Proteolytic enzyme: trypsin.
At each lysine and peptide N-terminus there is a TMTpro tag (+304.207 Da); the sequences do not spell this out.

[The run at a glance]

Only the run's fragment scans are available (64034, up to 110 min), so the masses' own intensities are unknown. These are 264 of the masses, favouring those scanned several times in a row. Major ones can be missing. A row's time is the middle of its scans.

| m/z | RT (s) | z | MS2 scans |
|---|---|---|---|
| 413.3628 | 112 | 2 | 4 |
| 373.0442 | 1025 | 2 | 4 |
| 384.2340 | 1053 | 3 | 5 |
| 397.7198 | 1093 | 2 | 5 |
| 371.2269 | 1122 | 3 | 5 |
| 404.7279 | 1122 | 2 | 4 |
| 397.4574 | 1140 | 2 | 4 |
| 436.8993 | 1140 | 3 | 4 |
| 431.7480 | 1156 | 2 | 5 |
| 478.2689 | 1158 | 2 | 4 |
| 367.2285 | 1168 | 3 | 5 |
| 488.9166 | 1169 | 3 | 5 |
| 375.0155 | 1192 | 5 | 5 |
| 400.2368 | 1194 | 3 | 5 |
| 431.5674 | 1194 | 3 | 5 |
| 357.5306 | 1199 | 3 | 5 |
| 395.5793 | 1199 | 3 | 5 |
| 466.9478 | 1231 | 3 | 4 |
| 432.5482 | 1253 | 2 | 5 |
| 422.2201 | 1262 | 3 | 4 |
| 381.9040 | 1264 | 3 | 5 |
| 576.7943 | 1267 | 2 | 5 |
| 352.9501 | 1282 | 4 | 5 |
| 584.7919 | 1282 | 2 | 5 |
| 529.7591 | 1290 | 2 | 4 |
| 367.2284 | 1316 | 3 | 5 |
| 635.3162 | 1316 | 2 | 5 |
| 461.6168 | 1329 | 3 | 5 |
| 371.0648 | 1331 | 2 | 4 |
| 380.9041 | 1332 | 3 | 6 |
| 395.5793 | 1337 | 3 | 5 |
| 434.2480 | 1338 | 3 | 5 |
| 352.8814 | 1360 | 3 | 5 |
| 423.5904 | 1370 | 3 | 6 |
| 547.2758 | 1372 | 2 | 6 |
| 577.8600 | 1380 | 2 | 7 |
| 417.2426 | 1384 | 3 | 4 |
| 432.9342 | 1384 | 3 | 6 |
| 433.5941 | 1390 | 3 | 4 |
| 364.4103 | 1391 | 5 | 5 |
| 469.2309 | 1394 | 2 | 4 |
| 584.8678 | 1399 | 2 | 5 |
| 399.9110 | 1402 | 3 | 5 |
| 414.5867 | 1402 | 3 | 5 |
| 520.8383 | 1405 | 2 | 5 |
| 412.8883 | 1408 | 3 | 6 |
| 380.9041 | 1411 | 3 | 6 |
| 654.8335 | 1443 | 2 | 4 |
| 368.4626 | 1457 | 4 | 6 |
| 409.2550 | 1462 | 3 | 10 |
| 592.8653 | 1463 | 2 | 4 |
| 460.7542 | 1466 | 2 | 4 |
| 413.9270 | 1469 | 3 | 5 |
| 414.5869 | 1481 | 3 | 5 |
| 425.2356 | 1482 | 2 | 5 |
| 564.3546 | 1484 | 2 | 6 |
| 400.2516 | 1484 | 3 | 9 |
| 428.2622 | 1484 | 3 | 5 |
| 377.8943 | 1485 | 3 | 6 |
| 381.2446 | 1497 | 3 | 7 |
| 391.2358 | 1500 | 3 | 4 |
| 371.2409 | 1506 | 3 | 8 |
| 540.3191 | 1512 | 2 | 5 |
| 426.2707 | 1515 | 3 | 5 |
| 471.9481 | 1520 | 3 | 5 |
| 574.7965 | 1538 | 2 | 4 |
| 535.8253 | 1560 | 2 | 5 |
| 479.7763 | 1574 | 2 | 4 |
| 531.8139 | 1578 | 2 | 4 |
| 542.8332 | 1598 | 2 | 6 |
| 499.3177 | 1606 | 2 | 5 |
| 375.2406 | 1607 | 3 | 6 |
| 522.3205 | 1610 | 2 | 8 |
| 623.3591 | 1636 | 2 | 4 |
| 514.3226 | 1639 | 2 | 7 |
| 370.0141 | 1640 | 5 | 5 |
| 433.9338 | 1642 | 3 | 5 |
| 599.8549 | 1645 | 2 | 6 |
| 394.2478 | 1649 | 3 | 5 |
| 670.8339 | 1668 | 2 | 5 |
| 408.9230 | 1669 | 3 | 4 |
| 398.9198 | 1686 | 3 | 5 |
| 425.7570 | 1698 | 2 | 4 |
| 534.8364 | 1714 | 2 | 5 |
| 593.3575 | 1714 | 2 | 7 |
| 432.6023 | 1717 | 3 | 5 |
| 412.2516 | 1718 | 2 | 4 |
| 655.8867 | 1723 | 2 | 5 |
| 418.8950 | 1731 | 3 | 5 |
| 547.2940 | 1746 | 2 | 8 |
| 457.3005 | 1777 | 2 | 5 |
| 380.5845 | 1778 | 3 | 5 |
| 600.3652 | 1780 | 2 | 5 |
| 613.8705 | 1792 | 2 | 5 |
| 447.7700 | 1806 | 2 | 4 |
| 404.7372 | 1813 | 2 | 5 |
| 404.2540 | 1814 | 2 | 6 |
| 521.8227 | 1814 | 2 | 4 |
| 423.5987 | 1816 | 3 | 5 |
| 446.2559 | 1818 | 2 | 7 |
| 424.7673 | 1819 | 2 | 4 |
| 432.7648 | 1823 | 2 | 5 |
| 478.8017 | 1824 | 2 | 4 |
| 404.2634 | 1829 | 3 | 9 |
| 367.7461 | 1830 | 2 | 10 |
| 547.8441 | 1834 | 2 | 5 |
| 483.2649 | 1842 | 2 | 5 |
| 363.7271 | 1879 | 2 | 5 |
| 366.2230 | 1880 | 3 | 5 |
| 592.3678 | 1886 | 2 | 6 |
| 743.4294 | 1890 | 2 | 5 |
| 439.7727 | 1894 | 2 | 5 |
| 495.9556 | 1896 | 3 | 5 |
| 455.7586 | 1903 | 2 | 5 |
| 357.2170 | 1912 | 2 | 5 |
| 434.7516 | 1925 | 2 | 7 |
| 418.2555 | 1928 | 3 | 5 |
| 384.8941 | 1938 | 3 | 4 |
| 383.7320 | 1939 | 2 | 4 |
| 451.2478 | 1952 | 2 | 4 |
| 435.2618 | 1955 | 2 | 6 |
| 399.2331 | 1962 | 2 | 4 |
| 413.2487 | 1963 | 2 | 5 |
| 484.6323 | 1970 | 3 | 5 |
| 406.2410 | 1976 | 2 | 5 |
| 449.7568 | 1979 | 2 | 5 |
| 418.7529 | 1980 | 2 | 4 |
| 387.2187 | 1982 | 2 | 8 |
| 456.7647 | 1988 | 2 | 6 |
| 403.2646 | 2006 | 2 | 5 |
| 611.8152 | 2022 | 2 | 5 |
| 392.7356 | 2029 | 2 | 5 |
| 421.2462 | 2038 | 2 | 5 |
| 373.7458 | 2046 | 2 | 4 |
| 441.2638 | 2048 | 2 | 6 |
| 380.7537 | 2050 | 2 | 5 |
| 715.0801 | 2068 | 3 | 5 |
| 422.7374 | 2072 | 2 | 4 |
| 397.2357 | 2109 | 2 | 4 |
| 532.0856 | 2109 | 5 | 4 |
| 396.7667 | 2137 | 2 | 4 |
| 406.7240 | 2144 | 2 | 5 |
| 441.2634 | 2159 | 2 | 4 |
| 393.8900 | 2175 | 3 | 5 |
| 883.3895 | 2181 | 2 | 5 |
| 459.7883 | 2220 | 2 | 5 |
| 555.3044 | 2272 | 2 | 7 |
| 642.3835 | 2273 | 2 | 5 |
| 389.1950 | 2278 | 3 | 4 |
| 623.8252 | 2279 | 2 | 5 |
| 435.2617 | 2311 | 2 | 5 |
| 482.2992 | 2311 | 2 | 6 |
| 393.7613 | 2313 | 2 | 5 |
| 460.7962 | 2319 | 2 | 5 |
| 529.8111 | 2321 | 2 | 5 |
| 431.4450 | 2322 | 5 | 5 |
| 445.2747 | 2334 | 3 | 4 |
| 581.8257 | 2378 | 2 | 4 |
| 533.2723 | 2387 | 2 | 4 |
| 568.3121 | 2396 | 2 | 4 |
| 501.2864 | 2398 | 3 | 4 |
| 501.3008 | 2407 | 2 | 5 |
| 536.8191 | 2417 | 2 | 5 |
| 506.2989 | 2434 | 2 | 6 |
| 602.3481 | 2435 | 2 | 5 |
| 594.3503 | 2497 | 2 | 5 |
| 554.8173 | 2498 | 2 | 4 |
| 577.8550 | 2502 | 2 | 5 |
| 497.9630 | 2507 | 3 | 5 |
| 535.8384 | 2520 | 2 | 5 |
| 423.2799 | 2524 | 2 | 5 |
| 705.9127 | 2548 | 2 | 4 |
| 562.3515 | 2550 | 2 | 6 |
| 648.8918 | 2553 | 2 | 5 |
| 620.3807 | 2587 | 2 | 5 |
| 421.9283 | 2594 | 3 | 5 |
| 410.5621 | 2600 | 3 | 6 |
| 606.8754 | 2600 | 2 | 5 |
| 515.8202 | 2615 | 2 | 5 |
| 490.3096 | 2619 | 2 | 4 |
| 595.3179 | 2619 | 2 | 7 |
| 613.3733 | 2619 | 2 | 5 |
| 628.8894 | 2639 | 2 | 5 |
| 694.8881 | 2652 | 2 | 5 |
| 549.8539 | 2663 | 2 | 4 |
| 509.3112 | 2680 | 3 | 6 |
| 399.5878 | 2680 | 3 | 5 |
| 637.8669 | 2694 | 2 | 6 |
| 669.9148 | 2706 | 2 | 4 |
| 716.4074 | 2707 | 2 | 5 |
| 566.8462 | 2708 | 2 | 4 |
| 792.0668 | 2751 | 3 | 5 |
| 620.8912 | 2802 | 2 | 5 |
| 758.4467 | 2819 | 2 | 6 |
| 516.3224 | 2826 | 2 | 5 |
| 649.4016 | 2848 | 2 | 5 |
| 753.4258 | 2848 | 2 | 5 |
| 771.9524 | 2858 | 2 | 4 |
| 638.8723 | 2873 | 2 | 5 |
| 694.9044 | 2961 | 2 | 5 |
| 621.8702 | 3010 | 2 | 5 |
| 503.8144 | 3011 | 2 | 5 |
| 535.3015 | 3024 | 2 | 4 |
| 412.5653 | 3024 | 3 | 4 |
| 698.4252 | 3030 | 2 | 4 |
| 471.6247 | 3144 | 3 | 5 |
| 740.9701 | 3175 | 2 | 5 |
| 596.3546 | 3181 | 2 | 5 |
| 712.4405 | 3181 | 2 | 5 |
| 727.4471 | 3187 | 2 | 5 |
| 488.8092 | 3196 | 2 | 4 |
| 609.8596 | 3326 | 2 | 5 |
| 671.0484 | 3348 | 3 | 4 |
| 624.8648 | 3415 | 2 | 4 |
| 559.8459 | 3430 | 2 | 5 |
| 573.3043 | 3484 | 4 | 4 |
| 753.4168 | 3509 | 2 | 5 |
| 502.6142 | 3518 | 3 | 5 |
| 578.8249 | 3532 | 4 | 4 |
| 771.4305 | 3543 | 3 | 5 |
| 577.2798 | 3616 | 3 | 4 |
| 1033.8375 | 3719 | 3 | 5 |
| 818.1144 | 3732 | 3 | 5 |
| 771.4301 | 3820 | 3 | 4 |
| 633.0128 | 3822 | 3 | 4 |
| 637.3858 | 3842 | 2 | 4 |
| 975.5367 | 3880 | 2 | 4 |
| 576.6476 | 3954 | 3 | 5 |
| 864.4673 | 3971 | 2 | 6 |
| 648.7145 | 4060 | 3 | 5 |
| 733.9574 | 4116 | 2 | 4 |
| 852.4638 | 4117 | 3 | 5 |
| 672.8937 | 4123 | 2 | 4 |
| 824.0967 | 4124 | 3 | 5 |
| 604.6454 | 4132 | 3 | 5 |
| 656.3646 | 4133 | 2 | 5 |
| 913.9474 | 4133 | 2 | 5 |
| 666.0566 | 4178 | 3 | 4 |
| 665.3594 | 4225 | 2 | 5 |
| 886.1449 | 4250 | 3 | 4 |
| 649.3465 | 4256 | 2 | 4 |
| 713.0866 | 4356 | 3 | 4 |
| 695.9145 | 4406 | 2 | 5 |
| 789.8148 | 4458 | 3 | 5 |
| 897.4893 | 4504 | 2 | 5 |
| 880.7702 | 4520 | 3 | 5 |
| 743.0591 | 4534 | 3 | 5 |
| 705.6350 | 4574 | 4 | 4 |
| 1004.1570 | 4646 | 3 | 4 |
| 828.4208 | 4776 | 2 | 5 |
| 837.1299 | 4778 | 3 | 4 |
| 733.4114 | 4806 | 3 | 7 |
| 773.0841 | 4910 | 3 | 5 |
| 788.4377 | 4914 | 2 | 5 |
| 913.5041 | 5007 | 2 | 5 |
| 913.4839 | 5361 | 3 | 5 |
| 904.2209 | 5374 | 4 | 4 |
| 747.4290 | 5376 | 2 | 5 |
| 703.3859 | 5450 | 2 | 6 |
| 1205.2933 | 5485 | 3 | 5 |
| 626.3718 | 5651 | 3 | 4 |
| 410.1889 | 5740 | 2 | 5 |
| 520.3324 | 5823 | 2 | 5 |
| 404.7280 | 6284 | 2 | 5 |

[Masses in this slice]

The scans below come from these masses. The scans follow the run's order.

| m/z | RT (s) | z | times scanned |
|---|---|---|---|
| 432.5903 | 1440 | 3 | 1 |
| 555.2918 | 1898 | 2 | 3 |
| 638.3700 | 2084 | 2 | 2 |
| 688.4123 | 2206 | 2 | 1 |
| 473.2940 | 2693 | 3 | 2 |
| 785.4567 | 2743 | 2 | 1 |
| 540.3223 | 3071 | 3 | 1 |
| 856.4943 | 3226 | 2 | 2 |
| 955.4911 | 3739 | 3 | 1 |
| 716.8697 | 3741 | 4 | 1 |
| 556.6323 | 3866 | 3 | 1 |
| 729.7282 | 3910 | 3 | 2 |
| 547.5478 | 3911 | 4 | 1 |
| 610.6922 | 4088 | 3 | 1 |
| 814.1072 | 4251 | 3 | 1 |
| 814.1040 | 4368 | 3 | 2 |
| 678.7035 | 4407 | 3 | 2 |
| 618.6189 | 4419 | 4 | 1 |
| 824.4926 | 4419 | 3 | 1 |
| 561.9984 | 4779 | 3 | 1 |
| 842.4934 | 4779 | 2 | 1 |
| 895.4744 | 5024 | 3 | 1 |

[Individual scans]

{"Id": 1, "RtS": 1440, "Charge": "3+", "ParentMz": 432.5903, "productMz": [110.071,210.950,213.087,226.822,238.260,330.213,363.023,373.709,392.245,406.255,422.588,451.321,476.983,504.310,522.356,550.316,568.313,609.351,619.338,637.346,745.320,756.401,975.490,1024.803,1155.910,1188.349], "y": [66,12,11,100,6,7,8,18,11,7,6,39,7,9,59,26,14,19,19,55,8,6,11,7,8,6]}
Matched peaks: 110.07: imm. H | 522.36: y(2) | 637.35: b(4) | 451.32: y(1) | 550.32: b(3) | 619.34: b(4)-H2O | 609.35: a(4) | 392.25: b(1) | 330.21: y(3)(2+) | 756.40: b(5)-H2O
Top candidate: SASSHAK
Conf.: highly likely, 90%

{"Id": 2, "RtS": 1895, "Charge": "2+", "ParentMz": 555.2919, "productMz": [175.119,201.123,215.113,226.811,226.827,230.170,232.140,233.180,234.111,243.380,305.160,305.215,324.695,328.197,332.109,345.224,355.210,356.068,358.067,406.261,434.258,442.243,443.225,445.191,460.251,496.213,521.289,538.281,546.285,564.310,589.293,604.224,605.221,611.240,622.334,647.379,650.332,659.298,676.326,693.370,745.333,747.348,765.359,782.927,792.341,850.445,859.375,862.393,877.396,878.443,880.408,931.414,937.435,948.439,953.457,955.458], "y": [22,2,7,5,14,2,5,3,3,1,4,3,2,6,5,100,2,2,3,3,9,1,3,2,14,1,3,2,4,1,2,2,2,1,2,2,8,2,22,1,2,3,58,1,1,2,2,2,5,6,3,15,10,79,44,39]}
Matched peaks: 345.22: y(3) | 765.36: b(4) | 175.12: y(1) | 676.33: y(6) | 460.25: y(4) | 434.26: b(1) | 650.33: b(3) | 215.11: y(2)-NH3 | 328.20: y(3)-NH3 | 878.44: b(5) | 232.14: y(2) | 332.11: int SED | 546.29: precursor-H2O(2+) | 747.35: b(4)-H2O | 521.29: b(2) | 305.22: whole tag | 443.23: y(4)-NH3 | 406.26: a(1) | 589.29: y(5) | 659.30: y(6)-NH3 | 850.45: a(5) | 622.33: a(3) | 445.19: int SEDL | 442.24: y(4)-H2O
Top candidate: ESEDLGR
Conf.: almost certain, 99%

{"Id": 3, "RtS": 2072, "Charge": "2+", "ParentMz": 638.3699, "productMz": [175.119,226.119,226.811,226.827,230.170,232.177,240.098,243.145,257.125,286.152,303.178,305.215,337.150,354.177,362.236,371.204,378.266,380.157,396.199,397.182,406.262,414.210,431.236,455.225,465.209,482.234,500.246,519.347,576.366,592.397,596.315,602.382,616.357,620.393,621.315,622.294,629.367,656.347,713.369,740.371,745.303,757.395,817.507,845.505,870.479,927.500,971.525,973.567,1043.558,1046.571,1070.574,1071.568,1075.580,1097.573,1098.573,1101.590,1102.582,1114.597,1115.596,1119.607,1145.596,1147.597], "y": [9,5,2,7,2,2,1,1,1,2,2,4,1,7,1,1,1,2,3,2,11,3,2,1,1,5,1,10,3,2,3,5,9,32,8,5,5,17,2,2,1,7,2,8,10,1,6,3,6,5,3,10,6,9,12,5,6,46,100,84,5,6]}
Matched peaks: 620.39: b(3) | 656.35: y(5) | 406.26: b(1) | 870.48: y(7) | 519.35: b(2) | 175.12: y(1) | 845.51: b(5) | 757.40: y(6) | 354.18: int PQQ | 629.37: precursor-H2O(2+) | 482.23: int PQQQ | 602.38: b(3)-H2O | 305.22: whole tag | 973.57: b(6) | 414.21: y(3)-NH3 | 303.18: y(2) | 740.37: y(6)-NH3 | 286.15: y(2)-NH3 | 592.40: a(3) | 431.24: y(3) | 817.51: a(5) | 378.27: a(1) | 455.23: int TPQQ
Top candidate: TLTPQQQR
Conf.: almost certain, 99%

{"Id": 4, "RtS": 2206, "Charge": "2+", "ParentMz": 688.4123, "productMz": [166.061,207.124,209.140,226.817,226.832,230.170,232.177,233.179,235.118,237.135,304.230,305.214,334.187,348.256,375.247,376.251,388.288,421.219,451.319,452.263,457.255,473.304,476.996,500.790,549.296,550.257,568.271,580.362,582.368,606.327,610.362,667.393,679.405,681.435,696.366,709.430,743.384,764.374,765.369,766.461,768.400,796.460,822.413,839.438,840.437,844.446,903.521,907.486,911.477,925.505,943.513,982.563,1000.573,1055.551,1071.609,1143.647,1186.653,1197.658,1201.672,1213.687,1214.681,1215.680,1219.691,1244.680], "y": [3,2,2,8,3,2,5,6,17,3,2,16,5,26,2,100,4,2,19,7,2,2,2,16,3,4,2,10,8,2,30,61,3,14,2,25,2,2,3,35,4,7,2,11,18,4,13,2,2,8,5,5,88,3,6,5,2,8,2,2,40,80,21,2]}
Matched peaks: 376.25: b(1) | 1000.57: y(6) | 667.39: y(3) | 766.46: y(4) | 610.36: b(3) | 348.26: a(1) | 709.43: b(4) | 451.32: y(1) | 235.12: int PH | 500.79: y(6)(2+) | 305.21: whole tag | 681.44: a(4) | 903.52: y(5) | 580.36: y(2) | 925.51: b(6) | 582.37: a(3) | 452.26: y(5)(2+) | 796.46: b(5) | 982.56: y(6)-H2O | 334.19: int PHV | 550.26: int PHVSE | 679.41: precursor-H2O(2+) | 237.14: int HV | 207.12: int PH-CO | 907.49: b(6)-H2O | 421.22: int PHVS | 473.30: b(2) | 209.14: int HV-CO
Top candidate: APHVSEK
Conf.: almost certain, 99%

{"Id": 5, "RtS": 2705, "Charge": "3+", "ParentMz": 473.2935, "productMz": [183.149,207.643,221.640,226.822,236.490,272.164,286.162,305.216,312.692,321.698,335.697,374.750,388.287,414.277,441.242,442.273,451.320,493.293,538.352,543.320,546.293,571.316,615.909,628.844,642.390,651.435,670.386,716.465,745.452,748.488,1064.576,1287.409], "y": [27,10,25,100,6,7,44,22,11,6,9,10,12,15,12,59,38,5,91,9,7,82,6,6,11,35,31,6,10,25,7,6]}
Matched peaks: 538.35: y(2) | 571.32: b(2) | 442.27: b(1) | 286.16: b(2)(2+) | 451.32: y(1) | 651.44: y(3) | 670.39: b(3) | 748.49: y(4) | 221.64: b(1)(2+) | 305.22: whole tag | 414.28: a(1) | 642.39: a(3) | 374.75: y(4)(2+) | 543.32: a(2) | 335.70: b(3)(2+)
Top candidate: HEVPLSK
Conf.: almost certain, 99%

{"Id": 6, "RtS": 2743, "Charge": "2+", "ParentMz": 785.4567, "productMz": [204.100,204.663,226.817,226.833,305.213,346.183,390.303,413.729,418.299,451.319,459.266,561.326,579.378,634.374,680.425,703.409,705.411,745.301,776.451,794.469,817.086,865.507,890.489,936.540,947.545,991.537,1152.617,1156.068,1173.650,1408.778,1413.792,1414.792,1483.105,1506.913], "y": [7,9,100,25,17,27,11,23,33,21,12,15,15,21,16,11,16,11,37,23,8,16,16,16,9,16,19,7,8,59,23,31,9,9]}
Matched peaks: 776.45: b(5) | 418.30: b(1) | 794.47: y(4) | 451.32: y(1) | 634.37: b(3) | 1152.62: y(8) | 305.21: whole tag | 890.49: b(6) | 865.51: y(5) | 936.54: y(6) | 680.43: y(3) | 705.41: b(4) | 991.54: b(7) | 579.38: y(2) | 390.30: a(1)
Top candidate: LSEAANTQK
Conf.: almost certain, 99%

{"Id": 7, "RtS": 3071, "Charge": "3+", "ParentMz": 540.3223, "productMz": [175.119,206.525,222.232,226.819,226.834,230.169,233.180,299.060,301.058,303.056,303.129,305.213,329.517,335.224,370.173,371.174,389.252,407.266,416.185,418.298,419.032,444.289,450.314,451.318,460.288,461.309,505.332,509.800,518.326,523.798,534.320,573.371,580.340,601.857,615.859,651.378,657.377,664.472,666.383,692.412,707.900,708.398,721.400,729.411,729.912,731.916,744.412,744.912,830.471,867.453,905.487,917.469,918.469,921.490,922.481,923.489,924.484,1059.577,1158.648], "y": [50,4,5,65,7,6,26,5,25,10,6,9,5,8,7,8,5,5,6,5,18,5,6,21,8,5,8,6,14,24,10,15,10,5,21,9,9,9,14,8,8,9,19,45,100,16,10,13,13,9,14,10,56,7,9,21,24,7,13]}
Matched peaks: 175.12: y(1) | 523.80: b(7)(2+) | 615.86: b(9)(2+) | 573.37: y(5) | 666.38: b(10)(2+) | 1158.65: y(11) | 830.47: y(7) | 534.32: precursor-H2O(3+) | 580.34: b(8)(2+) | 657.38: b(10)-H2O(2+) | 305.21: whole tag | 460.29: y(4) | 1059.58: y(10) | 389.25: y(3)
Top candidate: RVGTAQELATLR
Conf.: almost certain, 99%

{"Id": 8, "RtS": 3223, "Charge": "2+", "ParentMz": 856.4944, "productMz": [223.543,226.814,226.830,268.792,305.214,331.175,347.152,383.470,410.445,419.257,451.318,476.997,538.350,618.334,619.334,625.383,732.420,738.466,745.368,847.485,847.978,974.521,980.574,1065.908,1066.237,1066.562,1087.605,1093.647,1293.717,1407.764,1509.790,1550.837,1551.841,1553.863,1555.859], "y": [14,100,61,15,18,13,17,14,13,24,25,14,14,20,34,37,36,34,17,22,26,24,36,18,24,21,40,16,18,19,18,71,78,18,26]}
Matched peaks: 1087.61: b(7) | 625.38: y(3) | 980.57: y(6) | 732.42: b(4) | 738.47: y(4) | 619.33: b(3) | 847.98: precursor-NH3(2+) | 451.32: y(1) | 974.52: b(6) | 419.26: b(1) | 847.49: precursor-H2O(2+) | 1293.72: y(9) | 305.21: whole tag | 1093.65: y(7) | 538.35: y(2)
Top candidate: NAEINQLSSK
Conf.: almost certain, 99%

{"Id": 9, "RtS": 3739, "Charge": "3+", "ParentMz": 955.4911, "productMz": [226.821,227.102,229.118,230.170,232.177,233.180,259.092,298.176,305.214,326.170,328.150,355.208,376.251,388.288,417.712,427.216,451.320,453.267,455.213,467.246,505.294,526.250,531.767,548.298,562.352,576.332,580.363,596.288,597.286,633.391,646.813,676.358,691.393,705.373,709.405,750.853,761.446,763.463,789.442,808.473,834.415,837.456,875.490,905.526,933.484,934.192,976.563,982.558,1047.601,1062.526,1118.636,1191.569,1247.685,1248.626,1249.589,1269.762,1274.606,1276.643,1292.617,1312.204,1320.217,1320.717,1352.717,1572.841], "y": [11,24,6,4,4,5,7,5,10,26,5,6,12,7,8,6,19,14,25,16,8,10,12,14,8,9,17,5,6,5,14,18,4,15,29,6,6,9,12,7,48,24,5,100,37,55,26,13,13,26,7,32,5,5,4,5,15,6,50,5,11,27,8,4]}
Matched peaks: 905.53: y(5) | 1292.62: b(9) | 834.42: b(5) | 933.48: b(6) | 1191.57: b(8) | 709.41: y(3) | 976.56: y(6) | 1062.53: b(7) | 326.17: int PEV | 455.21: int PEVE | 837.46: y(13)(2+) | 227.10: int PE | 451.32: y(1) | 580.36: y(2) | 705.37: b(4) | 1274.61: b(9)-H2O | 453.27: y(5)(2+) | 1047.60: y(7) | 376.25: b(1) | 526.25: int PEVEA | 305.21: whole tag | 576.33: b(3) | 505.29: b(2) | 562.35: y(2)-H2O | 808.47: y(4) | 259.09: int EE | 1118.64: y(8) | 355.21: y(3)(2+) | 427.22: int TPEV | 229.12: int EV | 597.29: int PEVEAA | 1247.69: y(9) | 328.15: int ETP | 691.39: y(3)-H2O | 1572.84: y(12)
Top candidate: AEAEEVEETPEVEAAAPVEEK
Conf.: almost certain, 99%

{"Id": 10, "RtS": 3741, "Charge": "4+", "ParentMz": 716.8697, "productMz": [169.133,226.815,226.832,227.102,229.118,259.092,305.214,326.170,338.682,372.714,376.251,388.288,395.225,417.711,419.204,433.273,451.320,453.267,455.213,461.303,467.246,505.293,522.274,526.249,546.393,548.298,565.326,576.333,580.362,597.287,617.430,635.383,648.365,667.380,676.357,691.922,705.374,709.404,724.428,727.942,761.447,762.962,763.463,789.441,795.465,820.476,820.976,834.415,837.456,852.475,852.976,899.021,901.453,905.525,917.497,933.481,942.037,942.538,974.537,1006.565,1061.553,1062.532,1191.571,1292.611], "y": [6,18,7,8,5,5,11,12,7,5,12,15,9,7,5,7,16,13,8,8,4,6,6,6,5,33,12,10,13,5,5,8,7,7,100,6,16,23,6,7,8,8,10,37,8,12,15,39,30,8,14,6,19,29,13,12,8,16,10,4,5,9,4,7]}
Same neutral mass as scan 9, in a different charge state and at about the same time. Shared peaks include scan 9's b(8), b(9), y(1), y(2), y(3), y(5), y(5)(2+) and y(13)(2+).
Matched peaks: 834.42: b(5) | 837.46: y(13)(2+) | 905.53: y(5) | 709.40: y(3) | 451.32: y(1) | 705.37: b(4) | 453.27: y(5)(2+) | 580.36: y(2) | 933.48: b(6) | 376.25: b(1) | 326.17: int PEV | 305.21: whole tag | 576.33: b(3) | 1062.53: b(7) | 455.21: int PEVE | 1292.61: b(9) | 505.29: b(2) | 526.25: int PEVEA | 597.29: int PEVEAA | 1191.57: b(8)
Top candidate: AEAEEVEETPEVEAAAPVEEK
Conf.: almost certain, 99%
Probably mixed in: AGDQIQSGVDAAIKPGNTLPM[Oxidation]R [z=4] - 419.20: y(3) | 433.27: b(2) | 548.30: b(3) | 676.36: b(4) | 789.44: b(5) | 901.45: y(8) | 917.50: b(6) | 1061.55: b(8)

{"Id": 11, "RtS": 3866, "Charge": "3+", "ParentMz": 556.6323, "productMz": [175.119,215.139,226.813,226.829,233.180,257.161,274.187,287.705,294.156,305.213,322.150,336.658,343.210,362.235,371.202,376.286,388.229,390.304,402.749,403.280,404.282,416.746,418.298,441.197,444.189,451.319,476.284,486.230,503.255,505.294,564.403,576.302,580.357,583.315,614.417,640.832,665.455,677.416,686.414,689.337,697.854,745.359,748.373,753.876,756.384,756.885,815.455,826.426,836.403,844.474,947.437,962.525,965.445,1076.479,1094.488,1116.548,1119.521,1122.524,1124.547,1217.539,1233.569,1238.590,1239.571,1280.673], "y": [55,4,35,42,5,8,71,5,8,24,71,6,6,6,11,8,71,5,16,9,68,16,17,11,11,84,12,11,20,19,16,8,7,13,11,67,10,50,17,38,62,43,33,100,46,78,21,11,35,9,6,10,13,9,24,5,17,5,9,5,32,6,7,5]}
Matched peaks: 388.23: y(3) | 274.19: y(2) | 640.83: b(7)(2+) | 697.85: b(8)(2+) | 175.12: y(1) | 689.34: y(5) | 836.40: y(6) | 1233.57: y(9)-NH3 | 305.21: whole tag | 1094.49: y(8) | 815.46: b(4)-NH3 | 503.26: y(4) | 686.41: b(3)-NH3 | 418.30: b(1) | 416.75: b(4)(2+) | 583.32: b(6)(2+) | 965.45: y(7) | 371.20: y(3)-NH3 | 486.23: y(4)-NH3 | 962.53: b(5)-NH3 | 1076.48: y(8)-H2O | 257.16: y(2)-NH3 | 336.66: y(5)-NH3(2+) | 947.44: y(7)-H2O | 390.30: a(1) | 287.71: b(2)(2+)
Top candidate: IREEFWN[Deamidated]NVR
Conf.: almost certain, 98%

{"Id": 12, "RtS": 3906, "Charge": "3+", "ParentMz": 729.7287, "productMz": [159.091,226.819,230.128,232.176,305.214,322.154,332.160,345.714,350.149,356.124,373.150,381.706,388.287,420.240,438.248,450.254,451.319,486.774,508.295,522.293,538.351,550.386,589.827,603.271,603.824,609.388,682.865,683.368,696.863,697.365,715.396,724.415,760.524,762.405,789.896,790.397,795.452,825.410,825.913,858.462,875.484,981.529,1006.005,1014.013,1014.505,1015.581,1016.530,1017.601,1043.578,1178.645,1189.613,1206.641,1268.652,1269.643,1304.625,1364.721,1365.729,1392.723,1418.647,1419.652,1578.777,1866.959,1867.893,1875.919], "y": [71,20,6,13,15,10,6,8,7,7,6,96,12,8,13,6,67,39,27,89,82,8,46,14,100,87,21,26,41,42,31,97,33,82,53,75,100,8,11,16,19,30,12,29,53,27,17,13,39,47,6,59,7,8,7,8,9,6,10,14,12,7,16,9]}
Matched peaks: 795.45: y(5) | 603.82: b(8)(2+) | 724.42: y(4) | 381.71: b(4)(2+) | 522.29: b(7)(2+) | 609.39: y(3) | 538.35: y(2) | 762.41: b(4) | 790.40: b(11)(2+) isotope | 159.09: imm. W | 451.32: y(1) | 1206.64: b(8) | 789.90: b(11)(2+) | 1178.65: a(8) | 697.37: b(9)(2+) isotope | 696.86: b(9)(2+) | 486.77: b(6)(2+) | 1043.58: b(7) | 981.53: y(6) | 1015.58: a(7) | 875.48: b(5) | 858.46: b(5)-NH3 | 305.21: whole tag | 438.25: b(5)(2+) | 1578.78: b(11) | 825.91: b(12)(2+) isotope | 322.15: int YW-CO | 1365.73: a(9) isotope | 1364.72: a(9) | 825.41: b(12)(2+) | 350.15: int YW | 1392.72: b(9) | 332.16: int PAY | 373.15: int WAD | 1189.61: b(8)-NH3
Top candidate: REGDLPAYWADASK
Conf.: almost certain, 99%

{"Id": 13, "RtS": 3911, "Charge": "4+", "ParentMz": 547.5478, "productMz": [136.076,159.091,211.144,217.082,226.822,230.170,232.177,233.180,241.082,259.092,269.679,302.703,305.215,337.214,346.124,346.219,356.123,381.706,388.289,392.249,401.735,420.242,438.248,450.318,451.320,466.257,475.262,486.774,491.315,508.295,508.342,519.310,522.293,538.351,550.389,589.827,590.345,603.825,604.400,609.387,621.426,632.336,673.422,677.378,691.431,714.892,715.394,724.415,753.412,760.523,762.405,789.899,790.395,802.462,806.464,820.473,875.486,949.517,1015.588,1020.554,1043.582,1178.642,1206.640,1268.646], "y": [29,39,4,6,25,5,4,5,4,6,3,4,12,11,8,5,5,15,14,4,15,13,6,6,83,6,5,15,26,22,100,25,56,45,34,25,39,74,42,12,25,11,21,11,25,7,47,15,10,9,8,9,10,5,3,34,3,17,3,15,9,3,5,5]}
The same neutral mass as scan 12, in a different charge state and at about the same time. Shared peaks include scan 12's b(7)(2+), b(8), b(8)(2+), b(11)(2+), y(1), y(2), y(3) and y(4).
Matched peaks: 451.32: y(1) | 603.83: b(8)(2+) | 522.29: b(7)(2+) | 538.35: y(2) | 159.09: imm. W | 136.08: imm. Y | 381.71: b(4)(2+) | 724.42: y(4) | 486.77: b(6)(2+) | 609.39: y(3) | 305.22: whole tag | 790.40: b(11)(2+) isotope | 1043.58: b(7) | 789.90: b(11)(2+) | 762.41: b(4) | 438.25: b(5)(2+) | 1206.64: b(8) | 1178.64: a(8) | 875.49: b(5) | 1015.59: a(7) | 269.68: y(2)(2+)
Top candidate: REGDLPAYWADASK
Conf.: almost certain, 99%
Probably mixed in: SVLSEEALGK [z=3] - 491.32: b(2) | 508.34: y(2) | 604.40: b(3) | 621.43: y(3) | 691.43: b(4) | 820.47: b(5) | 949.52: b(6) | 1020.55: b(7)

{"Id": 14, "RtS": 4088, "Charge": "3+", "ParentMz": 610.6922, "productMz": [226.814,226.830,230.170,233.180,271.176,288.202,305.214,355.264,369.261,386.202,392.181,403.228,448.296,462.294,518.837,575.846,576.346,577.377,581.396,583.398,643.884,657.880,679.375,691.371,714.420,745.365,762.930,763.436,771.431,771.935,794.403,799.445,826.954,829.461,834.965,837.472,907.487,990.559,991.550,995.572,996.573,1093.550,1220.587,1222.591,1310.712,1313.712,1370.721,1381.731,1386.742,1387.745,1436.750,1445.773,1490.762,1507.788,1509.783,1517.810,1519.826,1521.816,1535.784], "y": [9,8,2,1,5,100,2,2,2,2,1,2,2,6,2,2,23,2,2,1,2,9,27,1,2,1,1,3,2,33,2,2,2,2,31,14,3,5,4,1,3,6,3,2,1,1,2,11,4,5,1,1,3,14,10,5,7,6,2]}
Matched peaks: 288.20: y(2) | 771.94: b(8)(2+) | 679.38: y(5) | 576.35: b(5)(2+) | 657.88: b(6)(2+) | 462.29: b(3)(2+) | 1093.55: y(9) | 271.18: y(2)-NH3 | 907.49: y(7) | 403.23: y(3) | 369.26: b(1)(2+) | 714.42: b(7)(2+) | 305.21: whole tag | 794.40: y(6) | 386.20: y(3)-NH3 | 518.84: b(4)(2+) | 392.18: int LDY | 762.93: b(8)-H2O(2+)
Top candidate: KGELDYLDLR
Conf.: about even, 50%
Other candidates: KGELDYIDLR [about even, 50%]

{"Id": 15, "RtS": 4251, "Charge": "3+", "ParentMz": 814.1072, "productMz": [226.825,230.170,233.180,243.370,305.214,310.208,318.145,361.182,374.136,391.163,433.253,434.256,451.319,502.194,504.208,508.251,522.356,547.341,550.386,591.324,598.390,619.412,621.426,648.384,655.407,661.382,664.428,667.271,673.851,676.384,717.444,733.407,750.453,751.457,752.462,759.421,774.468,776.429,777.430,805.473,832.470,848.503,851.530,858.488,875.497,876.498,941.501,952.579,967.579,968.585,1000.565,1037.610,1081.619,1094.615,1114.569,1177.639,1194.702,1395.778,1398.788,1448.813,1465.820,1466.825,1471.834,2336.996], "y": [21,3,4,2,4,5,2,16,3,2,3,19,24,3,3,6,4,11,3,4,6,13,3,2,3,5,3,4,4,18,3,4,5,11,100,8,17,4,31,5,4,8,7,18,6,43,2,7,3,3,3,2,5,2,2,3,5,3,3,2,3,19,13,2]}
Matched peaks: 451.32: y(1) | 434.26: b(1) | 774.47: b(4) | 619.41: y(3) | 547.34: b(2) | 661.38: b(3) | 750.45: y(4) | 310.21: y(3)(2+) | 305.21: whole tag | 522.36: y(2) | 1000.57: b(6) | 1037.61: y(7) | 1094.62: y(8)
Top candidate: EINLPEM[Oxidation]QAGSSIMPAK
Conf.: almost certain, 99%
Probably mixed in: ELETVPGFK [z=2] - 598.39: y(2) | 655.41: y(3) | 676.38: b(3) | 752.46: y(4) | 777.43: b(4) | 851.53: y(5) | 876.50: b(5) | 952.58: y(6) | 1081.62: y(7) | 1177.64: b(8) | 1194.70: y(8)

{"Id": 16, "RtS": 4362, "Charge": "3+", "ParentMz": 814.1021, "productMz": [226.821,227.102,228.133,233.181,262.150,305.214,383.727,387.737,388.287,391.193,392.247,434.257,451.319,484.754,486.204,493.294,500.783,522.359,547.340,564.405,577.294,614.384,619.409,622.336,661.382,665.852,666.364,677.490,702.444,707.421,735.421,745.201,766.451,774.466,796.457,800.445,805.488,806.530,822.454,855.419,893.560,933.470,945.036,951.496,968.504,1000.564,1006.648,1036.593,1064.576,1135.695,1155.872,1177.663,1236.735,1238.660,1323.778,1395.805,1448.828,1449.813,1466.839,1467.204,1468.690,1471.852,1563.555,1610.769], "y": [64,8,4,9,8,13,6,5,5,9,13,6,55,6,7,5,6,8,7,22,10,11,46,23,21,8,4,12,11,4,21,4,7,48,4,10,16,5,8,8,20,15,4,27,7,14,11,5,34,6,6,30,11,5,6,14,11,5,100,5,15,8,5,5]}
Same precursor as scan 15, but 2 min later. A modification may sit on another residue here, which would move the fragments between the two sites. Shared peaks include scan 15's b(1), b(2), b(3), b(4), b(6), y(1), y(2) and y(3).
Matched peaks: 451.32: y(1) | 774.47: b(4) | 619.41: y(3) | 661.38: b(3) | 1000.56: b(6) | 305.21: whole tag | 702.44: y(4)-CH4SO | 522.36: y(2) | 486.20: int PEMQ | 766.45: y(4) | 547.34: b(2) | 434.26: b(1) | 383.73: y(4)(2+)
Top candidate: EINLPEMQAGSSIM[Oxidation]PAK
Conf.: highly likely, 90%

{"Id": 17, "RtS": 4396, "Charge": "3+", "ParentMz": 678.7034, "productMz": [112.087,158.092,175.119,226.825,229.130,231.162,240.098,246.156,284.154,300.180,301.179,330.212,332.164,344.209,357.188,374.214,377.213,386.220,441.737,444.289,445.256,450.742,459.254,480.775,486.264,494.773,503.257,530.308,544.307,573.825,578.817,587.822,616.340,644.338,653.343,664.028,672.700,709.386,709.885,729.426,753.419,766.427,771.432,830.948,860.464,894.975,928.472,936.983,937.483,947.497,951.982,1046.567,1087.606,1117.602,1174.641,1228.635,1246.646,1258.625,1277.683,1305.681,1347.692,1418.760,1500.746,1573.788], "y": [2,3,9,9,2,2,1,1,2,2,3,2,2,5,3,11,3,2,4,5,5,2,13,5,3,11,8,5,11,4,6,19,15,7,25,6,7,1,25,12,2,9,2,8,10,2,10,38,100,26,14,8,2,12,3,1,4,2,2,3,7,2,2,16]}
Matched peaks: 947.50: y(8) | 653.34: b(9)(2+) | 709.89: b(10)(2+) | 587.82: b(8)(2+) | 1573.79: y(14) | 616.34: y(5) | 459.25: b(5)(2+) | 729.43: y(6) | 1117.60: y(10) | 374.21: y(3) | 494.77: b(6)(2+) | 544.31: b(7)(2+) | 860.46: y(7) | 766.43: b(11)(2+) | 175.12: y(1) | 1046.57: y(9) | 503.26: y(4) | 830.95: b(12)(2+) | 672.70: precursor-H2O(3+) | 644.34: b(9)-H2O(2+) | 1347.69: y(12) | 578.82: b(8)-H2O(2+) | 344.21: b(3)(2+) | 1246.65: y(11) | 1305.68: b(9) | 486.26: b(6)-NH3(2+) | 158.09: y(1)-NH3 | 357.19: y(3)-NH3 | 1174.64: b(8) | 386.22: b(4)-NH3(2+) | 1418.76: b(10) | 229.13: y(2)-NH3 | 1087.61: b(7) | 450.74: b(5)-NH3(2+) | 231.16: b(1)(2+) | 894.98: b(13)(2+) | 771.43: b(4)-NH3 | 1277.68: a(9) | 332.16: int SML | 112.09: imm. R-NH3 | 1228.64: y(11)-H2O | 246.16: y(2)
Top candidate: RPETEAVSMLLEQAR
Conf.: almost certain, 99%

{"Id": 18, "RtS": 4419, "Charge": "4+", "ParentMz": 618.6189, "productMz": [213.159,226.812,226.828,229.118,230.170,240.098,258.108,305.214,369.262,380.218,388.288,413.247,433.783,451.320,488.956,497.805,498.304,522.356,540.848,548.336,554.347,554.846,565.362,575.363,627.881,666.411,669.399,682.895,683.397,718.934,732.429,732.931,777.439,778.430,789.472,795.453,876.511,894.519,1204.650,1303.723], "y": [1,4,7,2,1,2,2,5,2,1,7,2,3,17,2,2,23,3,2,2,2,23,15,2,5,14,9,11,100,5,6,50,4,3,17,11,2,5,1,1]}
Matched peaks: 683.40: b(6)(2+) | 732.93: b(7)(2+) | 554.85: b(4)(2+) | 498.30: b(3)(2+) | 789.47: b(8)(2+) | 451.32: y(1) | 565.36: y(2) | 666.41: y(3) | 795.45: y(4) | 894.52: y(5) | 305.21: whole tag | 777.44: y(4)-H2O | 433.78: b(2)(2+) | 778.43: y(4)-NH3 | 548.34: y(2)-NH3 | 229.12: int VE | 876.51: y(5)-H2O | 240.10: int EQ-H2O | 369.26: b(1)(2+) | 258.11: int EQ | 213.16: int VL
Top candidate: KEEIEQVLVETNK
Conf.: almost certain, 99%

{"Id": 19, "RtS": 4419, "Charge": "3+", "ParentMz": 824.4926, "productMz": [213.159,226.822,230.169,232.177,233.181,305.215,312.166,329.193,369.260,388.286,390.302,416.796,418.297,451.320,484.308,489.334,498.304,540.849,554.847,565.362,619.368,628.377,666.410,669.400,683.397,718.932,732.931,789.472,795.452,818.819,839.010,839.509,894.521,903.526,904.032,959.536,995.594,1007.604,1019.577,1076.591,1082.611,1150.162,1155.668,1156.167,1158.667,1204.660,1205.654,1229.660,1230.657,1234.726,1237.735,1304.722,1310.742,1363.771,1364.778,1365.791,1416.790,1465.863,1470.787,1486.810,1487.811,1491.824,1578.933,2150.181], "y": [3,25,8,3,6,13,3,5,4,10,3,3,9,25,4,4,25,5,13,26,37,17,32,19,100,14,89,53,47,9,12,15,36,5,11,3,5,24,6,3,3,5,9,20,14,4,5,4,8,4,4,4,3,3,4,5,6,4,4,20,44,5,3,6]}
Same neutral mass as scan 18, in a different charge state and at about the same time. The peaks in common include that scan's b(6)(2+), b(7)(2+), b(8)(2+), y(1), y(2), y(3), y(4) and y(5).
Matched peaks: 683.40: b(6)(2+) | 732.93: b(7)(2+) | 789.47: b(8)(2+) | 795.45: y(4) | 619.37: b(5)(2+) | 894.52: y(5) | 666.41: y(3) | 565.36: y(2) | 451.32: y(1) | 498.30: b(3)(2+) | 1007.60: y(6) | 839.51: b(9)(2+) isotope | 305.22: whole tag | 554.85: b(4)(2+) | 839.01: b(9)(2+) | 818.82: precursor-NH3(3+) | 1365.79: b(6) | 995.59: b(3) | 903.53: b(10)(2+) | 369.26: b(1)(2+) | 1237.74: b(5) | 1234.73: y(8) | 1364.78: y(9) isotope | 213.16: int VL | 1363.77: y(9)
Top candidate: KEEIEQVLVETNK
Conf.: almost certain, 99%

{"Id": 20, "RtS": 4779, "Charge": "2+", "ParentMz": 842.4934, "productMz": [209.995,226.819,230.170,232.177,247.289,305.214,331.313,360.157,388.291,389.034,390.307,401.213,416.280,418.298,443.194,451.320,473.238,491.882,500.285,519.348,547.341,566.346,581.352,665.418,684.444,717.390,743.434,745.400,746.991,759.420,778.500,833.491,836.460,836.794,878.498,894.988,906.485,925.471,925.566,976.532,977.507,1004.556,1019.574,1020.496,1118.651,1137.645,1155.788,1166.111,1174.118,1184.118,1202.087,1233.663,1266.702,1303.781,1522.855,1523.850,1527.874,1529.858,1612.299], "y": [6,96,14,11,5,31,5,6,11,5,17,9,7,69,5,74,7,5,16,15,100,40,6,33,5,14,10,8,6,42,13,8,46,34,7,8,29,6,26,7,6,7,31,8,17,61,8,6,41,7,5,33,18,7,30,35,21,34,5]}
Matched peaks: 547.34: b(2) | 451.32: y(1) | 418.30: b(1) | 1137.65: y(7) | 759.42: b(4) | 566.35: y(2) | 1233.66: b(8) | 665.42: y(3) | 305.21: whole tag | 1019.57: b(6) | 906.49: b(5) | 925.57: y(5) | 1266.70: y(8) | 390.31: a(1) | 1118.65: b(7) | 519.35: a(2) | 778.50: y(4) | 833.49: precursor-H2O(2+) | 878.50: a(5) | 473.24: int PDFI | 360.16: int PDF
Top candidate: LEPDFIVDK
Conf.: almost certain, 99%

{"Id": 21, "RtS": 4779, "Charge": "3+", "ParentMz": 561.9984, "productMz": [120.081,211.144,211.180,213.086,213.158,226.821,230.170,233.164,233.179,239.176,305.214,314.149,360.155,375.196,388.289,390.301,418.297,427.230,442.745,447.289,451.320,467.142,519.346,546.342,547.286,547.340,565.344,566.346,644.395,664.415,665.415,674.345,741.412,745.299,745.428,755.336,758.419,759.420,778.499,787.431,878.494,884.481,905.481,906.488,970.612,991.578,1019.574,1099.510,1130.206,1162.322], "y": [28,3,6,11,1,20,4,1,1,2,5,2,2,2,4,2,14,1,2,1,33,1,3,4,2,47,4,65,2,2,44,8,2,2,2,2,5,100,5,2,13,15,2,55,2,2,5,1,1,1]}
Same neutral mass as scan 20, at another charge and at about the same time. Recurring here: that scan's b(2), b(4), b(5), b(6), y(1), y(2), y(3) and y(4).
Matched peaks: 759.42: b(4) | 566.35: y(2) | 906.49: b(5) | 547.34: b(2) | 665.42: y(3) | 451.32: y(1) | 120.08: imm. F | 418.30: b(1) | 878.49: a(5) | 213.09: int PD | 305.21: whole tag | 1019.57: b(6) | 778.50: y(4) | 519.35: a(2) | 360.16: int PDF | 741.41: b(4)-H2O | 390.30: a(1) | 991.58: a(6) | 644.40: b(3) | 213.16: int IV
Top candidate: LEPDFIVDK
Conf.: almost certain, 99%

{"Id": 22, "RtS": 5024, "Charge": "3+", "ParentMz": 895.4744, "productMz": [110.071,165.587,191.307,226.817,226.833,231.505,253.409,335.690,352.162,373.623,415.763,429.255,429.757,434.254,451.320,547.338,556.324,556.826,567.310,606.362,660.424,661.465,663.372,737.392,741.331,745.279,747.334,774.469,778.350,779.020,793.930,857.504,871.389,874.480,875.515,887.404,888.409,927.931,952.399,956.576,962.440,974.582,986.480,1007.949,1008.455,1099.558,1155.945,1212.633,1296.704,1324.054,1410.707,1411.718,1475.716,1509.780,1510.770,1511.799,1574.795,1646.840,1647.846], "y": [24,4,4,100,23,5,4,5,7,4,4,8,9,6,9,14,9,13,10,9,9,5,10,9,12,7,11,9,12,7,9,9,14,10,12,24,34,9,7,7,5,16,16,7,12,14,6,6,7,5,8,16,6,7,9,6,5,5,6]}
Matched peaks: 887.40: y(7) | 110.07: imm. H | 986.48: y(8) | 974.58: b(6) | 1099.56: y(9) | 547.34: b(2) | 875.52: b(5) | 663.37: b(9)(2+) | 1510.77: y(13)-CH4SO isotope | 660.42: b(3) | 556.32: b(7)(2+) | 857.50: b(5)-H2O | 774.47: b(4) | 1410.71: y(12)-CH4SO | 352.16: int HVD | 956.58: b(6)-H2O | 1509.78: y(13)-CH4SO | 1647.85: y(14)-CH4SO isotope | 434.25: b(1) | 1212.63: y(10) | 1646.84: y(14)-CH4SO
Top candidate: Q[Deamidated]LINTVHVDM[Oxidation]LIVPLRDEEE
Conf.: almost certain, 99%

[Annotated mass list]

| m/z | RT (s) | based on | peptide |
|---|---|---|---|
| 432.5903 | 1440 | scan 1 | SASSHAK |
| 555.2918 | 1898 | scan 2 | ESEDLGR |
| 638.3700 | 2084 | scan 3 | TLTPQQQR |
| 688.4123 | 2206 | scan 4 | APHVSEK |
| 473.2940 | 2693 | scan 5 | HEVPLSK |
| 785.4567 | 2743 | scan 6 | LSEAANTQK |
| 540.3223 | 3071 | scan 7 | RVGTAQELATLR |
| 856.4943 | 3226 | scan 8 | NAEINQLSSK |
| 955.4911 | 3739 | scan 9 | AEAEEVEETPEVEAAAPVEEK |
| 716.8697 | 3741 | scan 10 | AEAEEVEETPEVEAAAPVEEK |
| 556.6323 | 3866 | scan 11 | IREEFWN[Deamidated]NVR |
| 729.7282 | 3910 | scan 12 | REGDLPAYWADASK |
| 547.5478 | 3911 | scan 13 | REGDLPAYWADASK |
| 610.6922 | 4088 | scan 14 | KGELDYLDLR (I or L uncertain) |
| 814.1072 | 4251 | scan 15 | EINLPEM[Oxidation]QAGSSIMPAK |
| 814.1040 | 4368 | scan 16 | EINLPEMQAGSSIM[Oxidation]PAK |
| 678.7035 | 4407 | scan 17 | RPETEAVSMLLEQAR |
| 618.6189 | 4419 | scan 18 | KEEIEQVLVETNK |
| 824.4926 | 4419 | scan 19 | KEEIEQVLVETNK |
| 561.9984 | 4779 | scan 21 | LEPDFIVDK |
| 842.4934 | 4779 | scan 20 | LEPDFIVDK |
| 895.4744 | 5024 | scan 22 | Q[Deamidated]LINTVHVDM[Oxidation]LIVPLRDEEE |